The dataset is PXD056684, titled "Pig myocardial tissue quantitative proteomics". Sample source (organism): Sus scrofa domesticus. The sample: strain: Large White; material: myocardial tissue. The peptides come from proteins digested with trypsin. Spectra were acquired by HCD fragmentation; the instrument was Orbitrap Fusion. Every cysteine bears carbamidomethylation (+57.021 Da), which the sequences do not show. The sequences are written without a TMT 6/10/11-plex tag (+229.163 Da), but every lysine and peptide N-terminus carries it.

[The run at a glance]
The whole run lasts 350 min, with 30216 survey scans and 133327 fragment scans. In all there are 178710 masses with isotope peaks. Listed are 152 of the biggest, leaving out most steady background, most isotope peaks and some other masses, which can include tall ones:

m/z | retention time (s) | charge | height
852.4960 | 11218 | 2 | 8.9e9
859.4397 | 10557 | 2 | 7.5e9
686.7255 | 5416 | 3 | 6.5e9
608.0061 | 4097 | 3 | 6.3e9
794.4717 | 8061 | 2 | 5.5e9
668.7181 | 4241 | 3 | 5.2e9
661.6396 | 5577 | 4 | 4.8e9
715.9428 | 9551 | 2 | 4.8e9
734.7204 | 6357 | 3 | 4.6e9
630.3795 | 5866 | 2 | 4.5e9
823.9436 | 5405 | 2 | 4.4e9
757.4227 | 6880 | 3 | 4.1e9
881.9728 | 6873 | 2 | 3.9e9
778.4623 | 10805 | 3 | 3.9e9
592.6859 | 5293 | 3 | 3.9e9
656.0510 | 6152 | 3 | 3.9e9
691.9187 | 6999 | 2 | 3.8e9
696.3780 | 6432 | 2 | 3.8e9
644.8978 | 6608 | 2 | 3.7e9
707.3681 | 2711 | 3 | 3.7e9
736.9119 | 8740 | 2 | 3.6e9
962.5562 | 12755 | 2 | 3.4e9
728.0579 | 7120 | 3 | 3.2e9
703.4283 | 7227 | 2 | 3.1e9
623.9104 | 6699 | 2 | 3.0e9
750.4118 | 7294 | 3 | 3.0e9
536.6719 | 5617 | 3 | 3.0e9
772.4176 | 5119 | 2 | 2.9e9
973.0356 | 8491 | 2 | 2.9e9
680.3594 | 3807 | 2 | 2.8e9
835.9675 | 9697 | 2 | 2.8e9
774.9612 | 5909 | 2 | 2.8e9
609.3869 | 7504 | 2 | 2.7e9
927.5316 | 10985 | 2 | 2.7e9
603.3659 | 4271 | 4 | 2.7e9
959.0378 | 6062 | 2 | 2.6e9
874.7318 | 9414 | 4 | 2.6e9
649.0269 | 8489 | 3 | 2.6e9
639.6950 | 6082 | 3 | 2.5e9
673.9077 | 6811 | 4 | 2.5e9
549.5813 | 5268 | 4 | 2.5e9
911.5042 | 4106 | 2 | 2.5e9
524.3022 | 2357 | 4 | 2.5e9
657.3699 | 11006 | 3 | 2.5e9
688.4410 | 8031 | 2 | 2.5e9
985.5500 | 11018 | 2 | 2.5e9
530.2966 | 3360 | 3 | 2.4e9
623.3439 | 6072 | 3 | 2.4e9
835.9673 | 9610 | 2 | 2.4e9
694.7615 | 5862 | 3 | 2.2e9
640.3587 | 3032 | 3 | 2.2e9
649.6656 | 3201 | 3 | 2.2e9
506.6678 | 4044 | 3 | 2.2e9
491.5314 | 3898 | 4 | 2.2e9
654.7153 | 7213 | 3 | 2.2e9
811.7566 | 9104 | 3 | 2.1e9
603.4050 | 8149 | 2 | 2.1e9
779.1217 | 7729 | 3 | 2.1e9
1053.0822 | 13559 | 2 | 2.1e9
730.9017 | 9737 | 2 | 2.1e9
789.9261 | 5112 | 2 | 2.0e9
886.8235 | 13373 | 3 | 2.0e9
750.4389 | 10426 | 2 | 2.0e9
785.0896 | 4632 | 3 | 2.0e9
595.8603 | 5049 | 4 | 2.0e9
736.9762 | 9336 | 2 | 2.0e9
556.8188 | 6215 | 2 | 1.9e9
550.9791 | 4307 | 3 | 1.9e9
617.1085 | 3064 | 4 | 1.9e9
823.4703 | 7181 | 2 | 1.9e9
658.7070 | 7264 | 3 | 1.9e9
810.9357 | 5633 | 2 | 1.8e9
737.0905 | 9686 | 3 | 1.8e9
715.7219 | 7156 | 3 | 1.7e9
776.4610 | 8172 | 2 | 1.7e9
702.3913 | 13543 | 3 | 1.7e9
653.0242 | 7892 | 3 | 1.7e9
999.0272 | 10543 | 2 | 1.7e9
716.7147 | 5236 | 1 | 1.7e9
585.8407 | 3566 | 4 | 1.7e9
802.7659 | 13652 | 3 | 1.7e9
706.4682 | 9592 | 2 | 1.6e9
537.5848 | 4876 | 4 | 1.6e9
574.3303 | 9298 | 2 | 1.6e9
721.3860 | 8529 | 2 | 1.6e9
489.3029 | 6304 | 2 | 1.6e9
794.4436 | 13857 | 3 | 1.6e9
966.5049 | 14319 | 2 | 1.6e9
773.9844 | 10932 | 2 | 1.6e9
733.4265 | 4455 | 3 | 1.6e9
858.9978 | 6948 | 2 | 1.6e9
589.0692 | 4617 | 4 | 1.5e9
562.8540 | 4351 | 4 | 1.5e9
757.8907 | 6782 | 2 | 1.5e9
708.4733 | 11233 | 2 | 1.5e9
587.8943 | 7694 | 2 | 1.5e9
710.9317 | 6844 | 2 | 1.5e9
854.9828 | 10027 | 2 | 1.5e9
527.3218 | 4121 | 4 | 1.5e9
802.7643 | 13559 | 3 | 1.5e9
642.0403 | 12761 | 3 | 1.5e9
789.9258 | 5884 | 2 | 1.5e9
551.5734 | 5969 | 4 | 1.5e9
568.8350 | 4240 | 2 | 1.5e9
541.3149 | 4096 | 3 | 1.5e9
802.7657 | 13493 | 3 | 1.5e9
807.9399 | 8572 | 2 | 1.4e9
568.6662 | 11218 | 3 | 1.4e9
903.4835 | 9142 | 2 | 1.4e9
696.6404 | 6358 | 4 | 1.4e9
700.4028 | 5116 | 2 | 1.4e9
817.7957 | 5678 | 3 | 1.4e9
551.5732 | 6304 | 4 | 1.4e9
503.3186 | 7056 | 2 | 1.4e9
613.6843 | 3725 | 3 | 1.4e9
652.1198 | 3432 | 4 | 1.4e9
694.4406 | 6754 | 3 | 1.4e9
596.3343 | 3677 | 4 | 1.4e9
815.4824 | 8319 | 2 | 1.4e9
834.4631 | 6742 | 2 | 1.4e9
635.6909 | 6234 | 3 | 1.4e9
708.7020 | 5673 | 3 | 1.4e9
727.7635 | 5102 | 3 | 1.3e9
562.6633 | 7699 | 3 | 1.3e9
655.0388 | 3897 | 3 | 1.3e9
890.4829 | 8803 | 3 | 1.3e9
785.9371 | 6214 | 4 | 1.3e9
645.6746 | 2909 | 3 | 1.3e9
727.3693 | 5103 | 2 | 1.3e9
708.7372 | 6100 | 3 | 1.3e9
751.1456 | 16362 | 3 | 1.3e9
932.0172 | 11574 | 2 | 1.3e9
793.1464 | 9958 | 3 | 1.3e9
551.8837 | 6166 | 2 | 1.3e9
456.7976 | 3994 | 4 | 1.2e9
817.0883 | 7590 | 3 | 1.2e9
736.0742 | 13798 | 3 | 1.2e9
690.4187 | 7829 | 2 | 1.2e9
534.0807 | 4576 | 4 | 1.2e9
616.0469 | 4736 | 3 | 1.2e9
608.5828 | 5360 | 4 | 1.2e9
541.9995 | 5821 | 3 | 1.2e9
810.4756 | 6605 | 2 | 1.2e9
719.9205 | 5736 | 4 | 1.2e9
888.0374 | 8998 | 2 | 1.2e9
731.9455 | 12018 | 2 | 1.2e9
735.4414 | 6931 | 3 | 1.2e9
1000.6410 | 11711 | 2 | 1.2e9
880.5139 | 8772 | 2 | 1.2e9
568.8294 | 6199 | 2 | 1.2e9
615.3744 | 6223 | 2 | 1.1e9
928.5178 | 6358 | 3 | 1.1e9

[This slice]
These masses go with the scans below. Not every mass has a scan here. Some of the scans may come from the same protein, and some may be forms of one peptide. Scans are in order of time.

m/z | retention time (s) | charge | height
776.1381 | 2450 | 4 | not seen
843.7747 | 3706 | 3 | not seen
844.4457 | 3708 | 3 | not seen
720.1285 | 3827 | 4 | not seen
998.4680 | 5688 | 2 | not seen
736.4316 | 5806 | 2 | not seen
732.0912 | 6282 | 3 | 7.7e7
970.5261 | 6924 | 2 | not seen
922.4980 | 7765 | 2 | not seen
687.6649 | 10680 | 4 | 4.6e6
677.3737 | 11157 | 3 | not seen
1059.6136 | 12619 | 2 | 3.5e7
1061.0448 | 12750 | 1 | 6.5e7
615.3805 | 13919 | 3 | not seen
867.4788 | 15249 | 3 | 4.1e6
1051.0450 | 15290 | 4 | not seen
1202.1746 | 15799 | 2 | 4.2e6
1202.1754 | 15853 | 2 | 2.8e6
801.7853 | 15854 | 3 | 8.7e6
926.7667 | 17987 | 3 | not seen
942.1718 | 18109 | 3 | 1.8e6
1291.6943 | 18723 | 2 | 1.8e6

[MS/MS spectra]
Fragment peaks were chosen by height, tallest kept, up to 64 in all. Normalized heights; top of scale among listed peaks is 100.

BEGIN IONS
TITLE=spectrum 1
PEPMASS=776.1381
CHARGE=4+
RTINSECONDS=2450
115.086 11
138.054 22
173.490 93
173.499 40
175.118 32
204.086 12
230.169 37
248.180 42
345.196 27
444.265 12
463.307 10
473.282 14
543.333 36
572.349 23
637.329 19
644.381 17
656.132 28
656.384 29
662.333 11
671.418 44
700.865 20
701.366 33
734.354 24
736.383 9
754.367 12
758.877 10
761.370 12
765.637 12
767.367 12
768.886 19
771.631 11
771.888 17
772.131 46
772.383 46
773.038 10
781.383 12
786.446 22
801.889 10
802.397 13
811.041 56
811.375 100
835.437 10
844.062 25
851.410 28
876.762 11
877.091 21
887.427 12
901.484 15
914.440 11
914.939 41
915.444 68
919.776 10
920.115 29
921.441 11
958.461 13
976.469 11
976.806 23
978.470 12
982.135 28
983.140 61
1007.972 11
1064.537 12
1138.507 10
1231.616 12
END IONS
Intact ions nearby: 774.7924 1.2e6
Interpretation: DVVTQESERPESDRNSQEDVVIQGR (confidence 99%)
Protein: Alpha-protein kinase 3 (ALPK3, A0A8D0T162)
Fragment annotation:
811.375: b19(3+) 13C
915.444: y16(2+) 13C
811.041: b19(3+)
671.418: y6
914.939: y16(2+)
230.169: tag ion
543.333: b3
701.366: y12(2+) 13C
175.118: y1
920.115: y24(3+) 13C
851.410: b13(2+)
345.196: b1
844.062: b20(3+)
734.354: y19(3+)
572.349: y5
976.806: b24(3+) 13C
786.446: y7
877.091: b21(3+)
700.865: y12(2+)
637.329: b9(2+)
771.888: p-NH3(4+)
644.381: b4
901.484: b6
473.282: y4
802.397: y14(2+) 13C
444.265: b2
662.333: y17(3+)
976.469: b24(3+)
771.631: p-H2O(4+)
919.776: y24(3+)
801.889: y14(2+)

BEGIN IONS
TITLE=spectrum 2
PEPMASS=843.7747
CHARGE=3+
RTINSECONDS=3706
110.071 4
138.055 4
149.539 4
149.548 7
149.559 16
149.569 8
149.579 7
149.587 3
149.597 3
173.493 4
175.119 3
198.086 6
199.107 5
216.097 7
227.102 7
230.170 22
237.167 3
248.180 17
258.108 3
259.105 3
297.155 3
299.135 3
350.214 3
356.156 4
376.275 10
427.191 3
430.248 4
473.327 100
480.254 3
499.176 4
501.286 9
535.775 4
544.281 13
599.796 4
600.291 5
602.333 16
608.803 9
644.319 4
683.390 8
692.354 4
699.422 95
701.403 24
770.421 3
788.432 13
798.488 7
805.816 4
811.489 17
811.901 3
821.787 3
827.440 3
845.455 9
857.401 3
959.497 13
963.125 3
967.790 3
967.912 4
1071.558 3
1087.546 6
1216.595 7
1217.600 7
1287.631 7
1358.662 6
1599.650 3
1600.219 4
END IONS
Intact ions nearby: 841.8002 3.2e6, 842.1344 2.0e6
Interpretation: AEATVSGNQEAAGTNTVPEPK (confidence 99%)
Protein: UBX domain-containing protein 6 (UBXN6, A0A287AXN7)
Fragment annotation:
473.327: y2
699.422: y4
701.403: b5
230.170: tag ion
602.333: b4
959.497: b8
788.432: b6
376.275: y1
845.455: b7
501.286: b3
683.390: b5-H2O
798.488: y5
1217.600: b10 13C
216.097: internal TN
1216.595: b10
1287.631: b11
227.102: internal PE
1087.546: b9
1358.662: b12
198.086: internal TN-H2O
199.107: internal PE-CO
430.248: b2
770.421: b6-H2O
259.105: internal SGN
827.440: b7-H2O
350.214: y4(2+)
258.108: internal QE
237.167: y2(2+)

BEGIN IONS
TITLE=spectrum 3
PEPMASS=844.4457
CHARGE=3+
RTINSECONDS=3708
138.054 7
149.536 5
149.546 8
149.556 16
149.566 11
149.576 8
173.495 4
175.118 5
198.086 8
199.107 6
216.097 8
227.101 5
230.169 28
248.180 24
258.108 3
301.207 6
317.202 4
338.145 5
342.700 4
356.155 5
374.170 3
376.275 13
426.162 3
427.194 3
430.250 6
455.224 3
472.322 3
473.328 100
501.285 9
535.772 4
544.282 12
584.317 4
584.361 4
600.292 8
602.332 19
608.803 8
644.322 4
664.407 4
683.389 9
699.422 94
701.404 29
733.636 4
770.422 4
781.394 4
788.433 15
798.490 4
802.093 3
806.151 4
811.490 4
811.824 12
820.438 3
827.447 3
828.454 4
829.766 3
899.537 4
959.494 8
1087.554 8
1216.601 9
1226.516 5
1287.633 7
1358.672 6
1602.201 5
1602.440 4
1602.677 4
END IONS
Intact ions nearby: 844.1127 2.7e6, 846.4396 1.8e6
Interpretation: AEATVSGNQEAAGTNTVPEPK at M+2 (confidence 98%)
Protein: UBX domain-containing protein 6 (UBXN6, A0A287AXN7)
Fragment annotation:
473.328: y2
699.422: y4
701.404: b5
230.169: tag ion
602.332: b4
788.433: b6
376.275: y1
1216.601: b10
683.389: b5-H2O
501.285: b3
959.494: b8
198.086: internal TN-H2O
216.097: internal TN
1087.554: b9
1287.633: b11
199.107: internal PE-CO
430.250: b2
301.207: b1
1358.672: b12
227.101: internal PE
770.422: b6-H2O
828.454: b7-H2O 13C
798.490: y5
899.537: y6
584.361: y3-H2O
584.317: b4-H2O
827.447: b7-H2O
258.108: internal QE

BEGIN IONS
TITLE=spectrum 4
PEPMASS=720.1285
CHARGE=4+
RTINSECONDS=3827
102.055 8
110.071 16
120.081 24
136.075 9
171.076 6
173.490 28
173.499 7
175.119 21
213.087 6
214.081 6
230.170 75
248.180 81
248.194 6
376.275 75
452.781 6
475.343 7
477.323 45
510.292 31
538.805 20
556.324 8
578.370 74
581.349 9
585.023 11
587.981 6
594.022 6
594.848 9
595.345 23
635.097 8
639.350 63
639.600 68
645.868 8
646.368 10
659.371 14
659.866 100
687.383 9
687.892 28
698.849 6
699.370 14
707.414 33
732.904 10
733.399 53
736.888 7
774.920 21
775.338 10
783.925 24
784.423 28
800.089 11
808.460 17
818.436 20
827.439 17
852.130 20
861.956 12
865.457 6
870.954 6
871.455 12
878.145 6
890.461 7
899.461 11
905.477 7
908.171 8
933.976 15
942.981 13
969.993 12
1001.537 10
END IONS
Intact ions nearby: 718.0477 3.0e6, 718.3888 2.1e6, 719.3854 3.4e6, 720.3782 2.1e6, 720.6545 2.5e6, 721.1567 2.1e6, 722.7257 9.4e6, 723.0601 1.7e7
Interpretation: not identified

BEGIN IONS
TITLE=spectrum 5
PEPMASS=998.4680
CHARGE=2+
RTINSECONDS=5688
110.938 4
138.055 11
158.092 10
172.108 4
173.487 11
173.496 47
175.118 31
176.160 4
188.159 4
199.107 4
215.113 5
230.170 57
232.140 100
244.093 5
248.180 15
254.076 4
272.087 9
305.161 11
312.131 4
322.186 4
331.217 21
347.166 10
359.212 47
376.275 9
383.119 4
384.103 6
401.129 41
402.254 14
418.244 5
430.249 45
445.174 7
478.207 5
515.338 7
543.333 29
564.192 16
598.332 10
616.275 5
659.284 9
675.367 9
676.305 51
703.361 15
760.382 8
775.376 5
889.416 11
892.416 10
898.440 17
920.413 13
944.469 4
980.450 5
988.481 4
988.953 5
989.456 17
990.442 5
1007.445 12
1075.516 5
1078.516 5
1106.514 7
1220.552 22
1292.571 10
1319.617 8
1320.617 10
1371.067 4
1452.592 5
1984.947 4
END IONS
Interpretation: EALCGCSVNVPTMDGR at M+1 (confidence 99%)
Protein: DnaJ heat shock protein family (Hsp40) member B4 (DNAJB4, A0A8D0MM43)
Fragment annotation:
232.140: y2
230.170: tag ion
676.305: y6
359.212: b1
430.249: b2
175.118: y1
543.333: b3
1220.552: b9
331.217: a1
989.456: p-NH3(2+)
703.361: b4
402.254: a2
920.413: b6
1007.445: b7
889.416: y8
1320.617: b10 13C
158.092: y1-NH3
892.416: a6
1292.571: y12
347.166: y3
659.284: y6-NH3
675.367: a4
1319.617: b10
760.382: b5
445.174: internal PTMD
1106.514: b8
515.338: a3
1075.516: y10
215.113: y2-NH3
478.207: y4
775.376: y7
988.953: p-H2O(2+)
1452.592: y13
1078.516: a8
988.481: y9
199.107: internal PT

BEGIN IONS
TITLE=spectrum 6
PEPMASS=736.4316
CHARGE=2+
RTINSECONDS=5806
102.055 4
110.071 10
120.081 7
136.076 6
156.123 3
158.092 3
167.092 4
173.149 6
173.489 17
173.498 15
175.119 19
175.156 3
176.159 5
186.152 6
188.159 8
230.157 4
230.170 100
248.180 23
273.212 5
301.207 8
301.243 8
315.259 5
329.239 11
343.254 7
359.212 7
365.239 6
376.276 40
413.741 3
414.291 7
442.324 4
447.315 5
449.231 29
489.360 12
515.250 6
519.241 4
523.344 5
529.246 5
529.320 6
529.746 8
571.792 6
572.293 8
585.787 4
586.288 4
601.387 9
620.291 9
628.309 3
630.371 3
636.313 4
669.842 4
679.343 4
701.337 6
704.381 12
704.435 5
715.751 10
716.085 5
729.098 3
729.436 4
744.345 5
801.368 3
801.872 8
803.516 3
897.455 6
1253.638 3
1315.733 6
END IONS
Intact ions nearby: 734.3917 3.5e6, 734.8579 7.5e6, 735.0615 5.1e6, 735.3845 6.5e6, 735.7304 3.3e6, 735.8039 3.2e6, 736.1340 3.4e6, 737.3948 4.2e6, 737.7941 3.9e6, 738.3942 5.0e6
Interpretation: VYTQVEFK (confidence 55%); else EERERLAIAR (confidence 10%)
The evidence is split between these peptides.
Protein: Large ribosomal subunit protein mL40 (MRPL40, A0A4X1UTT8), if the peptide is right
Fragment annotation, assuming the first:
230.170: tag ion
376.276: y1
704.381: b4-NH3
329.239: b1
301.243: a1
120.081: imm. F
136.076: imm. Y
523.344: y2
102.055: imm. E

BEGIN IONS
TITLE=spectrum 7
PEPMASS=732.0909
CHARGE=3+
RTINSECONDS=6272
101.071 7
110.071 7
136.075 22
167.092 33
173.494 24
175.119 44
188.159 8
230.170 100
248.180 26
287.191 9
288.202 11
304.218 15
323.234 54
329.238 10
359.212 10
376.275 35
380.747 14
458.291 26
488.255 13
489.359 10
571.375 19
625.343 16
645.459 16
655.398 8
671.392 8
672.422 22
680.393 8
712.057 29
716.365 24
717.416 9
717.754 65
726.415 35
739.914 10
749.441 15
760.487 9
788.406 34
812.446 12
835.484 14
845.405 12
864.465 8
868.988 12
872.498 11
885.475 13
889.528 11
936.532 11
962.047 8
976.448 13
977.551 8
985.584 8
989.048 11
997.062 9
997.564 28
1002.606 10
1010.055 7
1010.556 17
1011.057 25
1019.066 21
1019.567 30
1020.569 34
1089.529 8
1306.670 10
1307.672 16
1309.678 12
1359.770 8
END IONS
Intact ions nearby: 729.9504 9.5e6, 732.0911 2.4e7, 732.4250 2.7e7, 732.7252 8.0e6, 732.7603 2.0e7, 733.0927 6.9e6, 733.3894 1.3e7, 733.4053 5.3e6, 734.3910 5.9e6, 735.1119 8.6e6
Interpretation: no peptide assigned

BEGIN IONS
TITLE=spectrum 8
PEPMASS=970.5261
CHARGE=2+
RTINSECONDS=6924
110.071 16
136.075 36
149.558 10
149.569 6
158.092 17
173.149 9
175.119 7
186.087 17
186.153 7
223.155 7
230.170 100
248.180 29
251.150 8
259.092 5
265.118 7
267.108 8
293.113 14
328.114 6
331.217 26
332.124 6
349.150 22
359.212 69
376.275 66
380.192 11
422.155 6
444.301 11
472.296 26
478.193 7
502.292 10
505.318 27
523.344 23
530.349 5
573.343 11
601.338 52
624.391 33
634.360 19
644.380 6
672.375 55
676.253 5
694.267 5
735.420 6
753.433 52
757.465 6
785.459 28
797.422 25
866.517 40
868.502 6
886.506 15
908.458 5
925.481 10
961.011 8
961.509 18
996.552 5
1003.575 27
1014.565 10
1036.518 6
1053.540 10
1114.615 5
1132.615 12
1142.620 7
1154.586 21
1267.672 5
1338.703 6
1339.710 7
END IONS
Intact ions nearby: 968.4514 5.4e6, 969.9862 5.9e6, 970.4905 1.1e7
Interpretation: not identified
Seems to contain ions of: EIEALTQQYEEK, 2+, precursor 970.02. Ions: y1 376.275, b2 472.296, y2 505.318, b3 601.338, y3 634.360, b4 672.375, b5 785.459, y4 797.422, b6 886.506, y5 925.481, b7 1014.565, y6 1053.540, b8 1142.620, y7 1154.586, y8 1267.672, y9 1338.703

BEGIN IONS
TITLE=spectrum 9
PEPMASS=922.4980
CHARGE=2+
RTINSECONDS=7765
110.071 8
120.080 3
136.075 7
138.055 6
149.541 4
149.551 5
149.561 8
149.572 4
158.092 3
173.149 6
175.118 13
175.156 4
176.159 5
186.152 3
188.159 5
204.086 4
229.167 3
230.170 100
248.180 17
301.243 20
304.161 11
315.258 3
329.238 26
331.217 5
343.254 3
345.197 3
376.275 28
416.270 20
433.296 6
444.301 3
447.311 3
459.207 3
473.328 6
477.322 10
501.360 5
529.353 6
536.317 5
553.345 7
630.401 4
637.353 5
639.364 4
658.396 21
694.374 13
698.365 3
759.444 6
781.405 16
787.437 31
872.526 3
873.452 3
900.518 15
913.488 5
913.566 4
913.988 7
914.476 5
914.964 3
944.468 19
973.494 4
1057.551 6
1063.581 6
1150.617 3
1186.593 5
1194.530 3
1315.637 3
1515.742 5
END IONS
Interpretation: VSLEEIYSGCTK (confidence 99%)
Protein: DnaJ heat shock protein family (Hsp40) member B4 (DNAJB4, A0A8D0MM43)
Fragment annotation:
230.170: tag ion
787.437: b5
376.275: y1
329.238: b1
658.396: b4
416.270: b2
301.243: a1
944.468: y6
781.405: y5
900.518: b6
694.374: y4
477.322: y2
136.075: imm. Y
913.988: p-NH3(2+)
1057.551: y7
1063.581: b7
529.353: b3
759.444: a5
501.360: a3
637.353: y3
1515.742: y11
1186.593: y8
913.488: p-H2O(2+)
630.401: a4
872.526: a6
1315.637: y9
1150.617: b8
459.207: internal SLEE

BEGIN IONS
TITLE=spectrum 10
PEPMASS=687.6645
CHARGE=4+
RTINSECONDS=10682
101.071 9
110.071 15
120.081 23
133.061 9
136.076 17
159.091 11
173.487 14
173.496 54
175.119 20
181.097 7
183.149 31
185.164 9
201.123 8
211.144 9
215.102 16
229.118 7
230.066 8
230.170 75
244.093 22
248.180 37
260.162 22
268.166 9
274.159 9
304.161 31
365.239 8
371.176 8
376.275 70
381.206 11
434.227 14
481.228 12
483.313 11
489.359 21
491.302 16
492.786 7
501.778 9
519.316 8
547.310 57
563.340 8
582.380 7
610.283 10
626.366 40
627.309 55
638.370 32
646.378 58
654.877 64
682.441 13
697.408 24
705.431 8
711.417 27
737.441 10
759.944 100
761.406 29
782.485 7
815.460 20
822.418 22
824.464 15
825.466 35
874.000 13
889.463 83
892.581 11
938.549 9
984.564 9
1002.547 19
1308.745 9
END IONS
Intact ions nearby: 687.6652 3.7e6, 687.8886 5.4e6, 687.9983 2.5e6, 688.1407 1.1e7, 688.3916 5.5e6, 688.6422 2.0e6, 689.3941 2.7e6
Interpretation: TIQEGPFLPLLSLFRKSGER at M+1 (confidence 25%)
Protein: UBX domain-containing protein 6 (UBXN6, A0A287AXN7), if the peptide is right
Fragment annotation:
230.170: tag ion
654.877: y9(2+)
646.378: y9-NH3(2+)
304.161: y2
711.417: y10(2+)
120.081: imm. F
175.119: y1
1002.547: b7
1308.745: y9
101.071: imm. Q
181.097: y3(2+)

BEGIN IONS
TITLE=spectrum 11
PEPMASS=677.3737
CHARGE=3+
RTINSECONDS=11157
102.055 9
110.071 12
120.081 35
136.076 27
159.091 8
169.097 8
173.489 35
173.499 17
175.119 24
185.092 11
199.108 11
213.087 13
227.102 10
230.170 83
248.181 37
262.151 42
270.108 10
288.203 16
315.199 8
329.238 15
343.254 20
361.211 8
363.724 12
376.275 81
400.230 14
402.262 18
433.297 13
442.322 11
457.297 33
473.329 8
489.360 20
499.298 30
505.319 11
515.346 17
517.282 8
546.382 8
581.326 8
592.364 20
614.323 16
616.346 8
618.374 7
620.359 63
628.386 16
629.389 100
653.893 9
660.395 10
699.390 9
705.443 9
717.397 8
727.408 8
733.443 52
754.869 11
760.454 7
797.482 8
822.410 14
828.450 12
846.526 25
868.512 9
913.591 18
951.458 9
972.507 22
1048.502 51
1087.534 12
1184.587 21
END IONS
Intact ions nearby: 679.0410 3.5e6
Interpretation: VQYLLPDGSTLDVGPAR (confidence 99%)
Protein: Beta-centractin (A0A8D0Q9M1)
Fragment annotation:
230.170: tag ion
620.359: b3
733.443: b4
457.297: b2
499.298: y5
136.076: imm. Y
846.526: b5
175.119: y1
972.507: y10
1184.587: y12
592.364: a3
614.323: y6
329.238: b1
400.230: y4
1087.534: y11
828.450: y8
270.108: internal PDG
705.443: a4
727.408: y7

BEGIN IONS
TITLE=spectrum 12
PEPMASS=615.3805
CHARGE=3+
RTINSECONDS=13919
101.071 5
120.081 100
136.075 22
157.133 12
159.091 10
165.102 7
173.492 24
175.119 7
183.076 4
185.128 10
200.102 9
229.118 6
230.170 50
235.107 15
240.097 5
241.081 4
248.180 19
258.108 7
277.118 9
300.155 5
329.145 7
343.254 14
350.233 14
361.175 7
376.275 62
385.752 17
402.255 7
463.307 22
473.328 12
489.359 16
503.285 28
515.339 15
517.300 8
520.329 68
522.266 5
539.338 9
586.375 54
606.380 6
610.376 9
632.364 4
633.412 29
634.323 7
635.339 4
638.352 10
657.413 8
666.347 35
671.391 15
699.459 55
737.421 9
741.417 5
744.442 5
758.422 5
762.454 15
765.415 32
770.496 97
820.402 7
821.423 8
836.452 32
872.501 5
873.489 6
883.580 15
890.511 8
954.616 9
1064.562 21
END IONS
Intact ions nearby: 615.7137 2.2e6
Interpretation: TALALAIAQELGSK (confidence 99%)
Protein: RuvB-like helicase (RUVBL1, A0A8D1M389)
Fragment annotation:
770.496: b6
520.329: y3
376.275: y1
699.459: b5
586.375: b4
230.170: tag ion
633.412: y4
463.307: y2
762.454: y5
883.580: b7
515.339: b3
157.133: internal AL-CO
185.128: internal AL
954.616: b8
200.102: internal AQ
890.511: y6
258.108: internal QE
402.255: b2
329.145: internal AQE
873.489: y6-NH3
101.071: imm. Q
300.155: internal ELG
744.442: y5-H2O
872.501: y6-H2O
240.097: internal QE-H2O

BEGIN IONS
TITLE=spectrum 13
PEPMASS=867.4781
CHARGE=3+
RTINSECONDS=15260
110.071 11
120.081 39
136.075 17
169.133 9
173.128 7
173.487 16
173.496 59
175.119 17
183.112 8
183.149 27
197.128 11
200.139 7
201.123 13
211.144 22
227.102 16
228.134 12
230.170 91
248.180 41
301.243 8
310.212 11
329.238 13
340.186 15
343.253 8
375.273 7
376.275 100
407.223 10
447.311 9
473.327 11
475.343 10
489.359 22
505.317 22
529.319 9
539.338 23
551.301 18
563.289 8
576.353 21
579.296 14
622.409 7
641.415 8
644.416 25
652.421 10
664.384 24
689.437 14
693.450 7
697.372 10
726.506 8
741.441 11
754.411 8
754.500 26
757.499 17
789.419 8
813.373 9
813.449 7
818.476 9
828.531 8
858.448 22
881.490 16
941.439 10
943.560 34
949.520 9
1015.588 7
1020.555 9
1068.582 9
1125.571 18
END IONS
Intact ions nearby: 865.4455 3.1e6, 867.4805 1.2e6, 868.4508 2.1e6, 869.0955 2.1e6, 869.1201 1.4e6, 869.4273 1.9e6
Interpretation: TTVLLADINDFSTVNDIYK (confidence 90%)
Protein: 2-iminobutanoate/2-iminopropanoate deaminase (RIDA, A0A8D0NPR8)
Fragment annotation:
376.275: y1
230.170: tag ion
120.081: imm. F
943.560: b7
644.416: b4
539.338: y2
136.075: imm. Y
757.499: b5
881.490: y5
652.421: y3
828.531: b6

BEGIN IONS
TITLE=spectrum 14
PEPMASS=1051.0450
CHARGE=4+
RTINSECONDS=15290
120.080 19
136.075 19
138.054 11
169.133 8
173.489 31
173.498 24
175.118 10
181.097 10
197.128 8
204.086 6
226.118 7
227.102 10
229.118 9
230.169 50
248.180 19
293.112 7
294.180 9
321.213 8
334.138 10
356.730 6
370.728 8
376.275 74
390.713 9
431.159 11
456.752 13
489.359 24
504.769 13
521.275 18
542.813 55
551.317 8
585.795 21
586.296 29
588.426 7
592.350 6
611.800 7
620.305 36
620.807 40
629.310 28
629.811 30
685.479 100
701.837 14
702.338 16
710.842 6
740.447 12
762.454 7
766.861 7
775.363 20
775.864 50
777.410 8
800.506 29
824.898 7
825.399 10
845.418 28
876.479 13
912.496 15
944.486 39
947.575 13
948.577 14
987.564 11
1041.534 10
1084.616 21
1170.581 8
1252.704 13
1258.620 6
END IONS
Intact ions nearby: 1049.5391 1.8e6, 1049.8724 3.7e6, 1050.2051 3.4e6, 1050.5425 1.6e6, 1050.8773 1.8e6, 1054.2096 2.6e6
Interpretation: EAQTGEVPSMDLGGCPPVGLSPEVPTLPAPPGAGLTDK at M+1 (confidence 60%)
Protein: Alpha-protein kinase 3 (ALPK3, A0A8D0T162), if the peptide is right
Fragment annotation:
376.275: y1
542.813: y9(2+)
230.169: tag ion
944.486: b7
845.418: b6
1084.616: y9
1252.704: y11
431.159: internal PSMD
987.564: y8
1041.534: b8
294.180: internal PPV
551.317: internal PPVGLS
226.118: internal PGA
762.454: y5
592.350: y3

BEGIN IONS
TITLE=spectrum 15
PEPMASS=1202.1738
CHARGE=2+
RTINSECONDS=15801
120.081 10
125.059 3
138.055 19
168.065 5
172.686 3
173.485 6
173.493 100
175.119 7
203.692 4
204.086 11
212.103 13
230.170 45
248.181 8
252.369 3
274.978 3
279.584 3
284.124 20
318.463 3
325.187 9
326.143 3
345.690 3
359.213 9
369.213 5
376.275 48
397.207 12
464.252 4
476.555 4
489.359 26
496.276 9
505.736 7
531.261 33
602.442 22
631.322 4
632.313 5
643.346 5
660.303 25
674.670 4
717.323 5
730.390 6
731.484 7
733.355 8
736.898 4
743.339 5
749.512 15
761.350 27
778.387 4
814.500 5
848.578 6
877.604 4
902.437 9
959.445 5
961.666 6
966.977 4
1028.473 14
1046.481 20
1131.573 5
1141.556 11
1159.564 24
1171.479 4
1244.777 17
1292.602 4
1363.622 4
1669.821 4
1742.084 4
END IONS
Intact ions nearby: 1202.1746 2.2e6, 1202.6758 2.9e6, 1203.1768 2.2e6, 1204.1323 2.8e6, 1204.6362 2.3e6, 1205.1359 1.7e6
Interpretation: EGDETPTSIPADIVFIIK (confidence 99%)
Protein: DnaJ heat shock protein family (Hsp40) member B4 (DNAJB4, A0A8D0MM43)
Fragment annotation:
376.275: y1
230.170: tag ion
531.261: b3
761.350: b5
489.359: y2
660.303: b4
1159.564: b9
602.442: y3
284.124: internal PAD
1046.481: b8
1244.777: y9
749.512: y4
1028.473: b8-H2O
397.207: internal IPAD
1141.556: b9-H2O
120.081: imm. F
359.213: b1
496.276: internal PTSIP
733.355: a5
848.578: y5
961.666: y6
743.339: b5-H2O
1131.573: a9
643.346: internal PADIVF
369.213: internal SIPA
959.445: b7

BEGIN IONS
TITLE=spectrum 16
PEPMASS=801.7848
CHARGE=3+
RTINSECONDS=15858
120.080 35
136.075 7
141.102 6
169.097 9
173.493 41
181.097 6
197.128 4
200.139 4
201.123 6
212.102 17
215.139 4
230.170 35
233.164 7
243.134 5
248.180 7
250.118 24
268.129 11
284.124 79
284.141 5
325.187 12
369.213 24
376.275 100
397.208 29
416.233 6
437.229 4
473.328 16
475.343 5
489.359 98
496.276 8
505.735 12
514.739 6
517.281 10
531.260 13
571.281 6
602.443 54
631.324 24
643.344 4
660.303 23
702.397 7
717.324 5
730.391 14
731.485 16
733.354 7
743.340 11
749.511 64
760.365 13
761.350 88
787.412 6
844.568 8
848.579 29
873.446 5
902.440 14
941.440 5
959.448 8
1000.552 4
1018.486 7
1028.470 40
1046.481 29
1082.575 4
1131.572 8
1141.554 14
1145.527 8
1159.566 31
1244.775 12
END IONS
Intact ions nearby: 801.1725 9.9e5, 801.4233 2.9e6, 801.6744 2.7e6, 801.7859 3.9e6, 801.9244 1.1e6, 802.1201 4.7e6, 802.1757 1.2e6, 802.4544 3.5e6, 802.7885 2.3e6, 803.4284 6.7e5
The same neutral mass as scan 15, in a different charge state. Recurring here: scan 15's b8, b9, y1, y2, y3, y4, y5 and y9.
Interpretation: EGDETPTSIPADIVFIIK (confidence 99%)
Protein: DnaJ heat shock protein family (Hsp40) member B4 (DNAJB4, A0A8D0MM43)
Fragment annotation:
376.275: y1
489.359: y2
761.350: b5
284.124: internal PAD
749.511: y4
602.443: y3
1028.470: b8-H2O
230.170: tag ion
120.080: imm. F
1159.566: b9
397.208: internal IPAD
848.579: y5
1046.481: b8
369.213: internal SIPA
660.303: b4
1141.554: b9-H2O
531.260: b3
1244.775: y9
743.340: b5-H2O
169.097: internal PA
496.276: internal PTSIP
1131.572: a9
959.448: b7
733.354: a5
1018.486: a8
141.102: internal PA-CO
416.233: b2
201.123: internal SI
941.440: b7-H2O
643.344: internal PADIVF
Looks chimeric with: DATNVGDEGGFAPNILENNEALELLK, 4+, precursor 801.17. Ions: b3 517.281, b4 631.324, b5 730.391, y4 731.485, b6 787.412, y5 844.568, b7 902.440, b10 1145.527

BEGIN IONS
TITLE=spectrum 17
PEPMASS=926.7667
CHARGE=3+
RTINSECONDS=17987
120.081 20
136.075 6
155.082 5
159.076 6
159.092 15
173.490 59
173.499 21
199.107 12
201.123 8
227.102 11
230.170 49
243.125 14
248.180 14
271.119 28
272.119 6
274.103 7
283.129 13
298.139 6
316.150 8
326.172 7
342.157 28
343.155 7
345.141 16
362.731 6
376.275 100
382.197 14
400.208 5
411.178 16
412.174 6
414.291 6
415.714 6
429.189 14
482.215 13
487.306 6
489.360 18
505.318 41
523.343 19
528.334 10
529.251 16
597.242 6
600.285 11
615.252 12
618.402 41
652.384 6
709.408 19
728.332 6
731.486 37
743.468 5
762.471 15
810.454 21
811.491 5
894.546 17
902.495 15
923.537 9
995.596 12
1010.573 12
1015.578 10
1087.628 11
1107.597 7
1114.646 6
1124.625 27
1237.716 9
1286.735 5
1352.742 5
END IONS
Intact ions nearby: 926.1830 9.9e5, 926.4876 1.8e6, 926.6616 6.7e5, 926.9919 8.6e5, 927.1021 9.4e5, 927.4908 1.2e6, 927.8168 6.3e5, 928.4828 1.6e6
Interpretation: DTAQQGVVNFPYDDFIQCVM[Oxidation]SV (confidence 60%)
Protein: EF-hand domain-containing protein (A0A8D0Q9E6), if the peptide is right
Fragment annotation:
230.170: tag ion
120.081: imm. F
136.075: imm. Y

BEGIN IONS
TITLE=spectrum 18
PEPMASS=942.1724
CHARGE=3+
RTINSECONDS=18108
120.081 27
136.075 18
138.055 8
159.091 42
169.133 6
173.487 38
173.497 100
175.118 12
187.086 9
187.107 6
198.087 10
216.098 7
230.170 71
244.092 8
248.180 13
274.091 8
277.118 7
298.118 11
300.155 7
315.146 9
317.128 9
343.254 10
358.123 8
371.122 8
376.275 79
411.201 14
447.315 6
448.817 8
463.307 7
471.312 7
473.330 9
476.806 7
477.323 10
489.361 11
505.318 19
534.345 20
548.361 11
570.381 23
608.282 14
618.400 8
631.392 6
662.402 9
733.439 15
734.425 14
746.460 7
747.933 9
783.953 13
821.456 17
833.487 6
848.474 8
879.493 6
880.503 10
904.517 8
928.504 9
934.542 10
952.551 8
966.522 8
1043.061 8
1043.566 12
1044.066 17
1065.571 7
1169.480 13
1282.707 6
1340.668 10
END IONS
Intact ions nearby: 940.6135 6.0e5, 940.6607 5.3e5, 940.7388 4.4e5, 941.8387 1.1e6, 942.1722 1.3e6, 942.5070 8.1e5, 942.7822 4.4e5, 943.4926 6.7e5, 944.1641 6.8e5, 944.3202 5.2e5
Interpretation: no peptide assigned

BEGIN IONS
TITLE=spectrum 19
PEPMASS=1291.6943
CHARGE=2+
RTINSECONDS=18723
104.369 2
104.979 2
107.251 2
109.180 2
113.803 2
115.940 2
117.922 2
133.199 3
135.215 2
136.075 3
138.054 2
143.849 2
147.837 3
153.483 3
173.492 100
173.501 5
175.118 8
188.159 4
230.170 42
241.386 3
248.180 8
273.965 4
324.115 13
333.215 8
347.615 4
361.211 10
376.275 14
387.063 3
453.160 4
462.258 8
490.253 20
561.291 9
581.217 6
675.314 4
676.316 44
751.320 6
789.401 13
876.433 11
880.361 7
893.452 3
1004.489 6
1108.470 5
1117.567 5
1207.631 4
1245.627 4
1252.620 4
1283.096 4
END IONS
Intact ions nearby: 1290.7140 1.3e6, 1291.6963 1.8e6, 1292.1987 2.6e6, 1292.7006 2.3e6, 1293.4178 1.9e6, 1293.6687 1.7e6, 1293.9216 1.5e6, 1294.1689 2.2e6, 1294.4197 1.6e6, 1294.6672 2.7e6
Interpretation: none found

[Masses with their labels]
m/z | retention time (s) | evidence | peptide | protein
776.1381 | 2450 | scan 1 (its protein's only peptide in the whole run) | DVVTQESERPESDRNSQEDVVIQGR | ALPK3 (rests on one peptide)
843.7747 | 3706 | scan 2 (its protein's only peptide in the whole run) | AEATVSGNQEAAGTNTVPEPK | UBXN6 (rests on one peptide)
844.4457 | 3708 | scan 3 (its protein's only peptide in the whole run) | AEATVSGNQEAAGTNTVPEPK at M+2 | UBXN6 (rests on one peptide)
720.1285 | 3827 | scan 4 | unknown | -
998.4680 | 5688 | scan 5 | EALCGCSVNVPTMDGR at M+1 | DNAJB4
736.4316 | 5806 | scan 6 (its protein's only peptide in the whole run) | VYTQVEFK (uncertain) | MRPL40, if the peptide is right (rests on one peptide)
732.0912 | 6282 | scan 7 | unknown | -
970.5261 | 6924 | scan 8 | unknown | -
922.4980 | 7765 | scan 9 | VSLEEIYSGCTK | DNAJB4
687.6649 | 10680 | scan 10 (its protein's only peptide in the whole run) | TIQEGPFLPLLSLFRKSGER at M+1 (only a guess) | UBXN6, if the peptide is right (rests on one peptide)
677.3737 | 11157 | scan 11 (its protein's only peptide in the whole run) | VQYLLPDGSTLDVGPAR | Beta-centractin (A0A8D0Q9M1) (rests on one peptide)
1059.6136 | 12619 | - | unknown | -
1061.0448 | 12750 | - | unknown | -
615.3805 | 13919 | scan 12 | TALALAIAQELGSK | RUVBL1
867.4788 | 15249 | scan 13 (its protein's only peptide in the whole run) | TTVLLADINDFSTVNDIYK | RIDA (rests on one peptide)
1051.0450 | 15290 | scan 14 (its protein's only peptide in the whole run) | EAQTGEVPSMDLGGCPPVGLSPEVPTLPAPPGAGLTDK at M+1 (uncertain) | ALPK3, if the peptide is right (rests on one peptide)
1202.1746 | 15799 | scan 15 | EGDETPTSIPADIVFIIK | DNAJB4
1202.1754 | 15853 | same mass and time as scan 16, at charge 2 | EGDETPTSIPADIVFIIK | DNAJB4
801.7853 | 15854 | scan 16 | EGDETPTSIPADIVFIIK | DNAJB4
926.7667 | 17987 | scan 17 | DTAQQGVVNFPYDDFIQCVM[Oxidation]SV (uncertain) | EF-hand domain-containing protein (A0A8D0Q9E6), if the peptide is right
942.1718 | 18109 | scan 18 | unknown | -
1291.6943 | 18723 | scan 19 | unknown | -

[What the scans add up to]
- Scans 5, 9, 15 and 16: 3 peptides of DnaJ heat shock protein family (Hsp40) member B4 (DNAJB4, A0A8D0MM43). These scans cover residues 166-177, 219-236 and 260-275 of its 337 residues.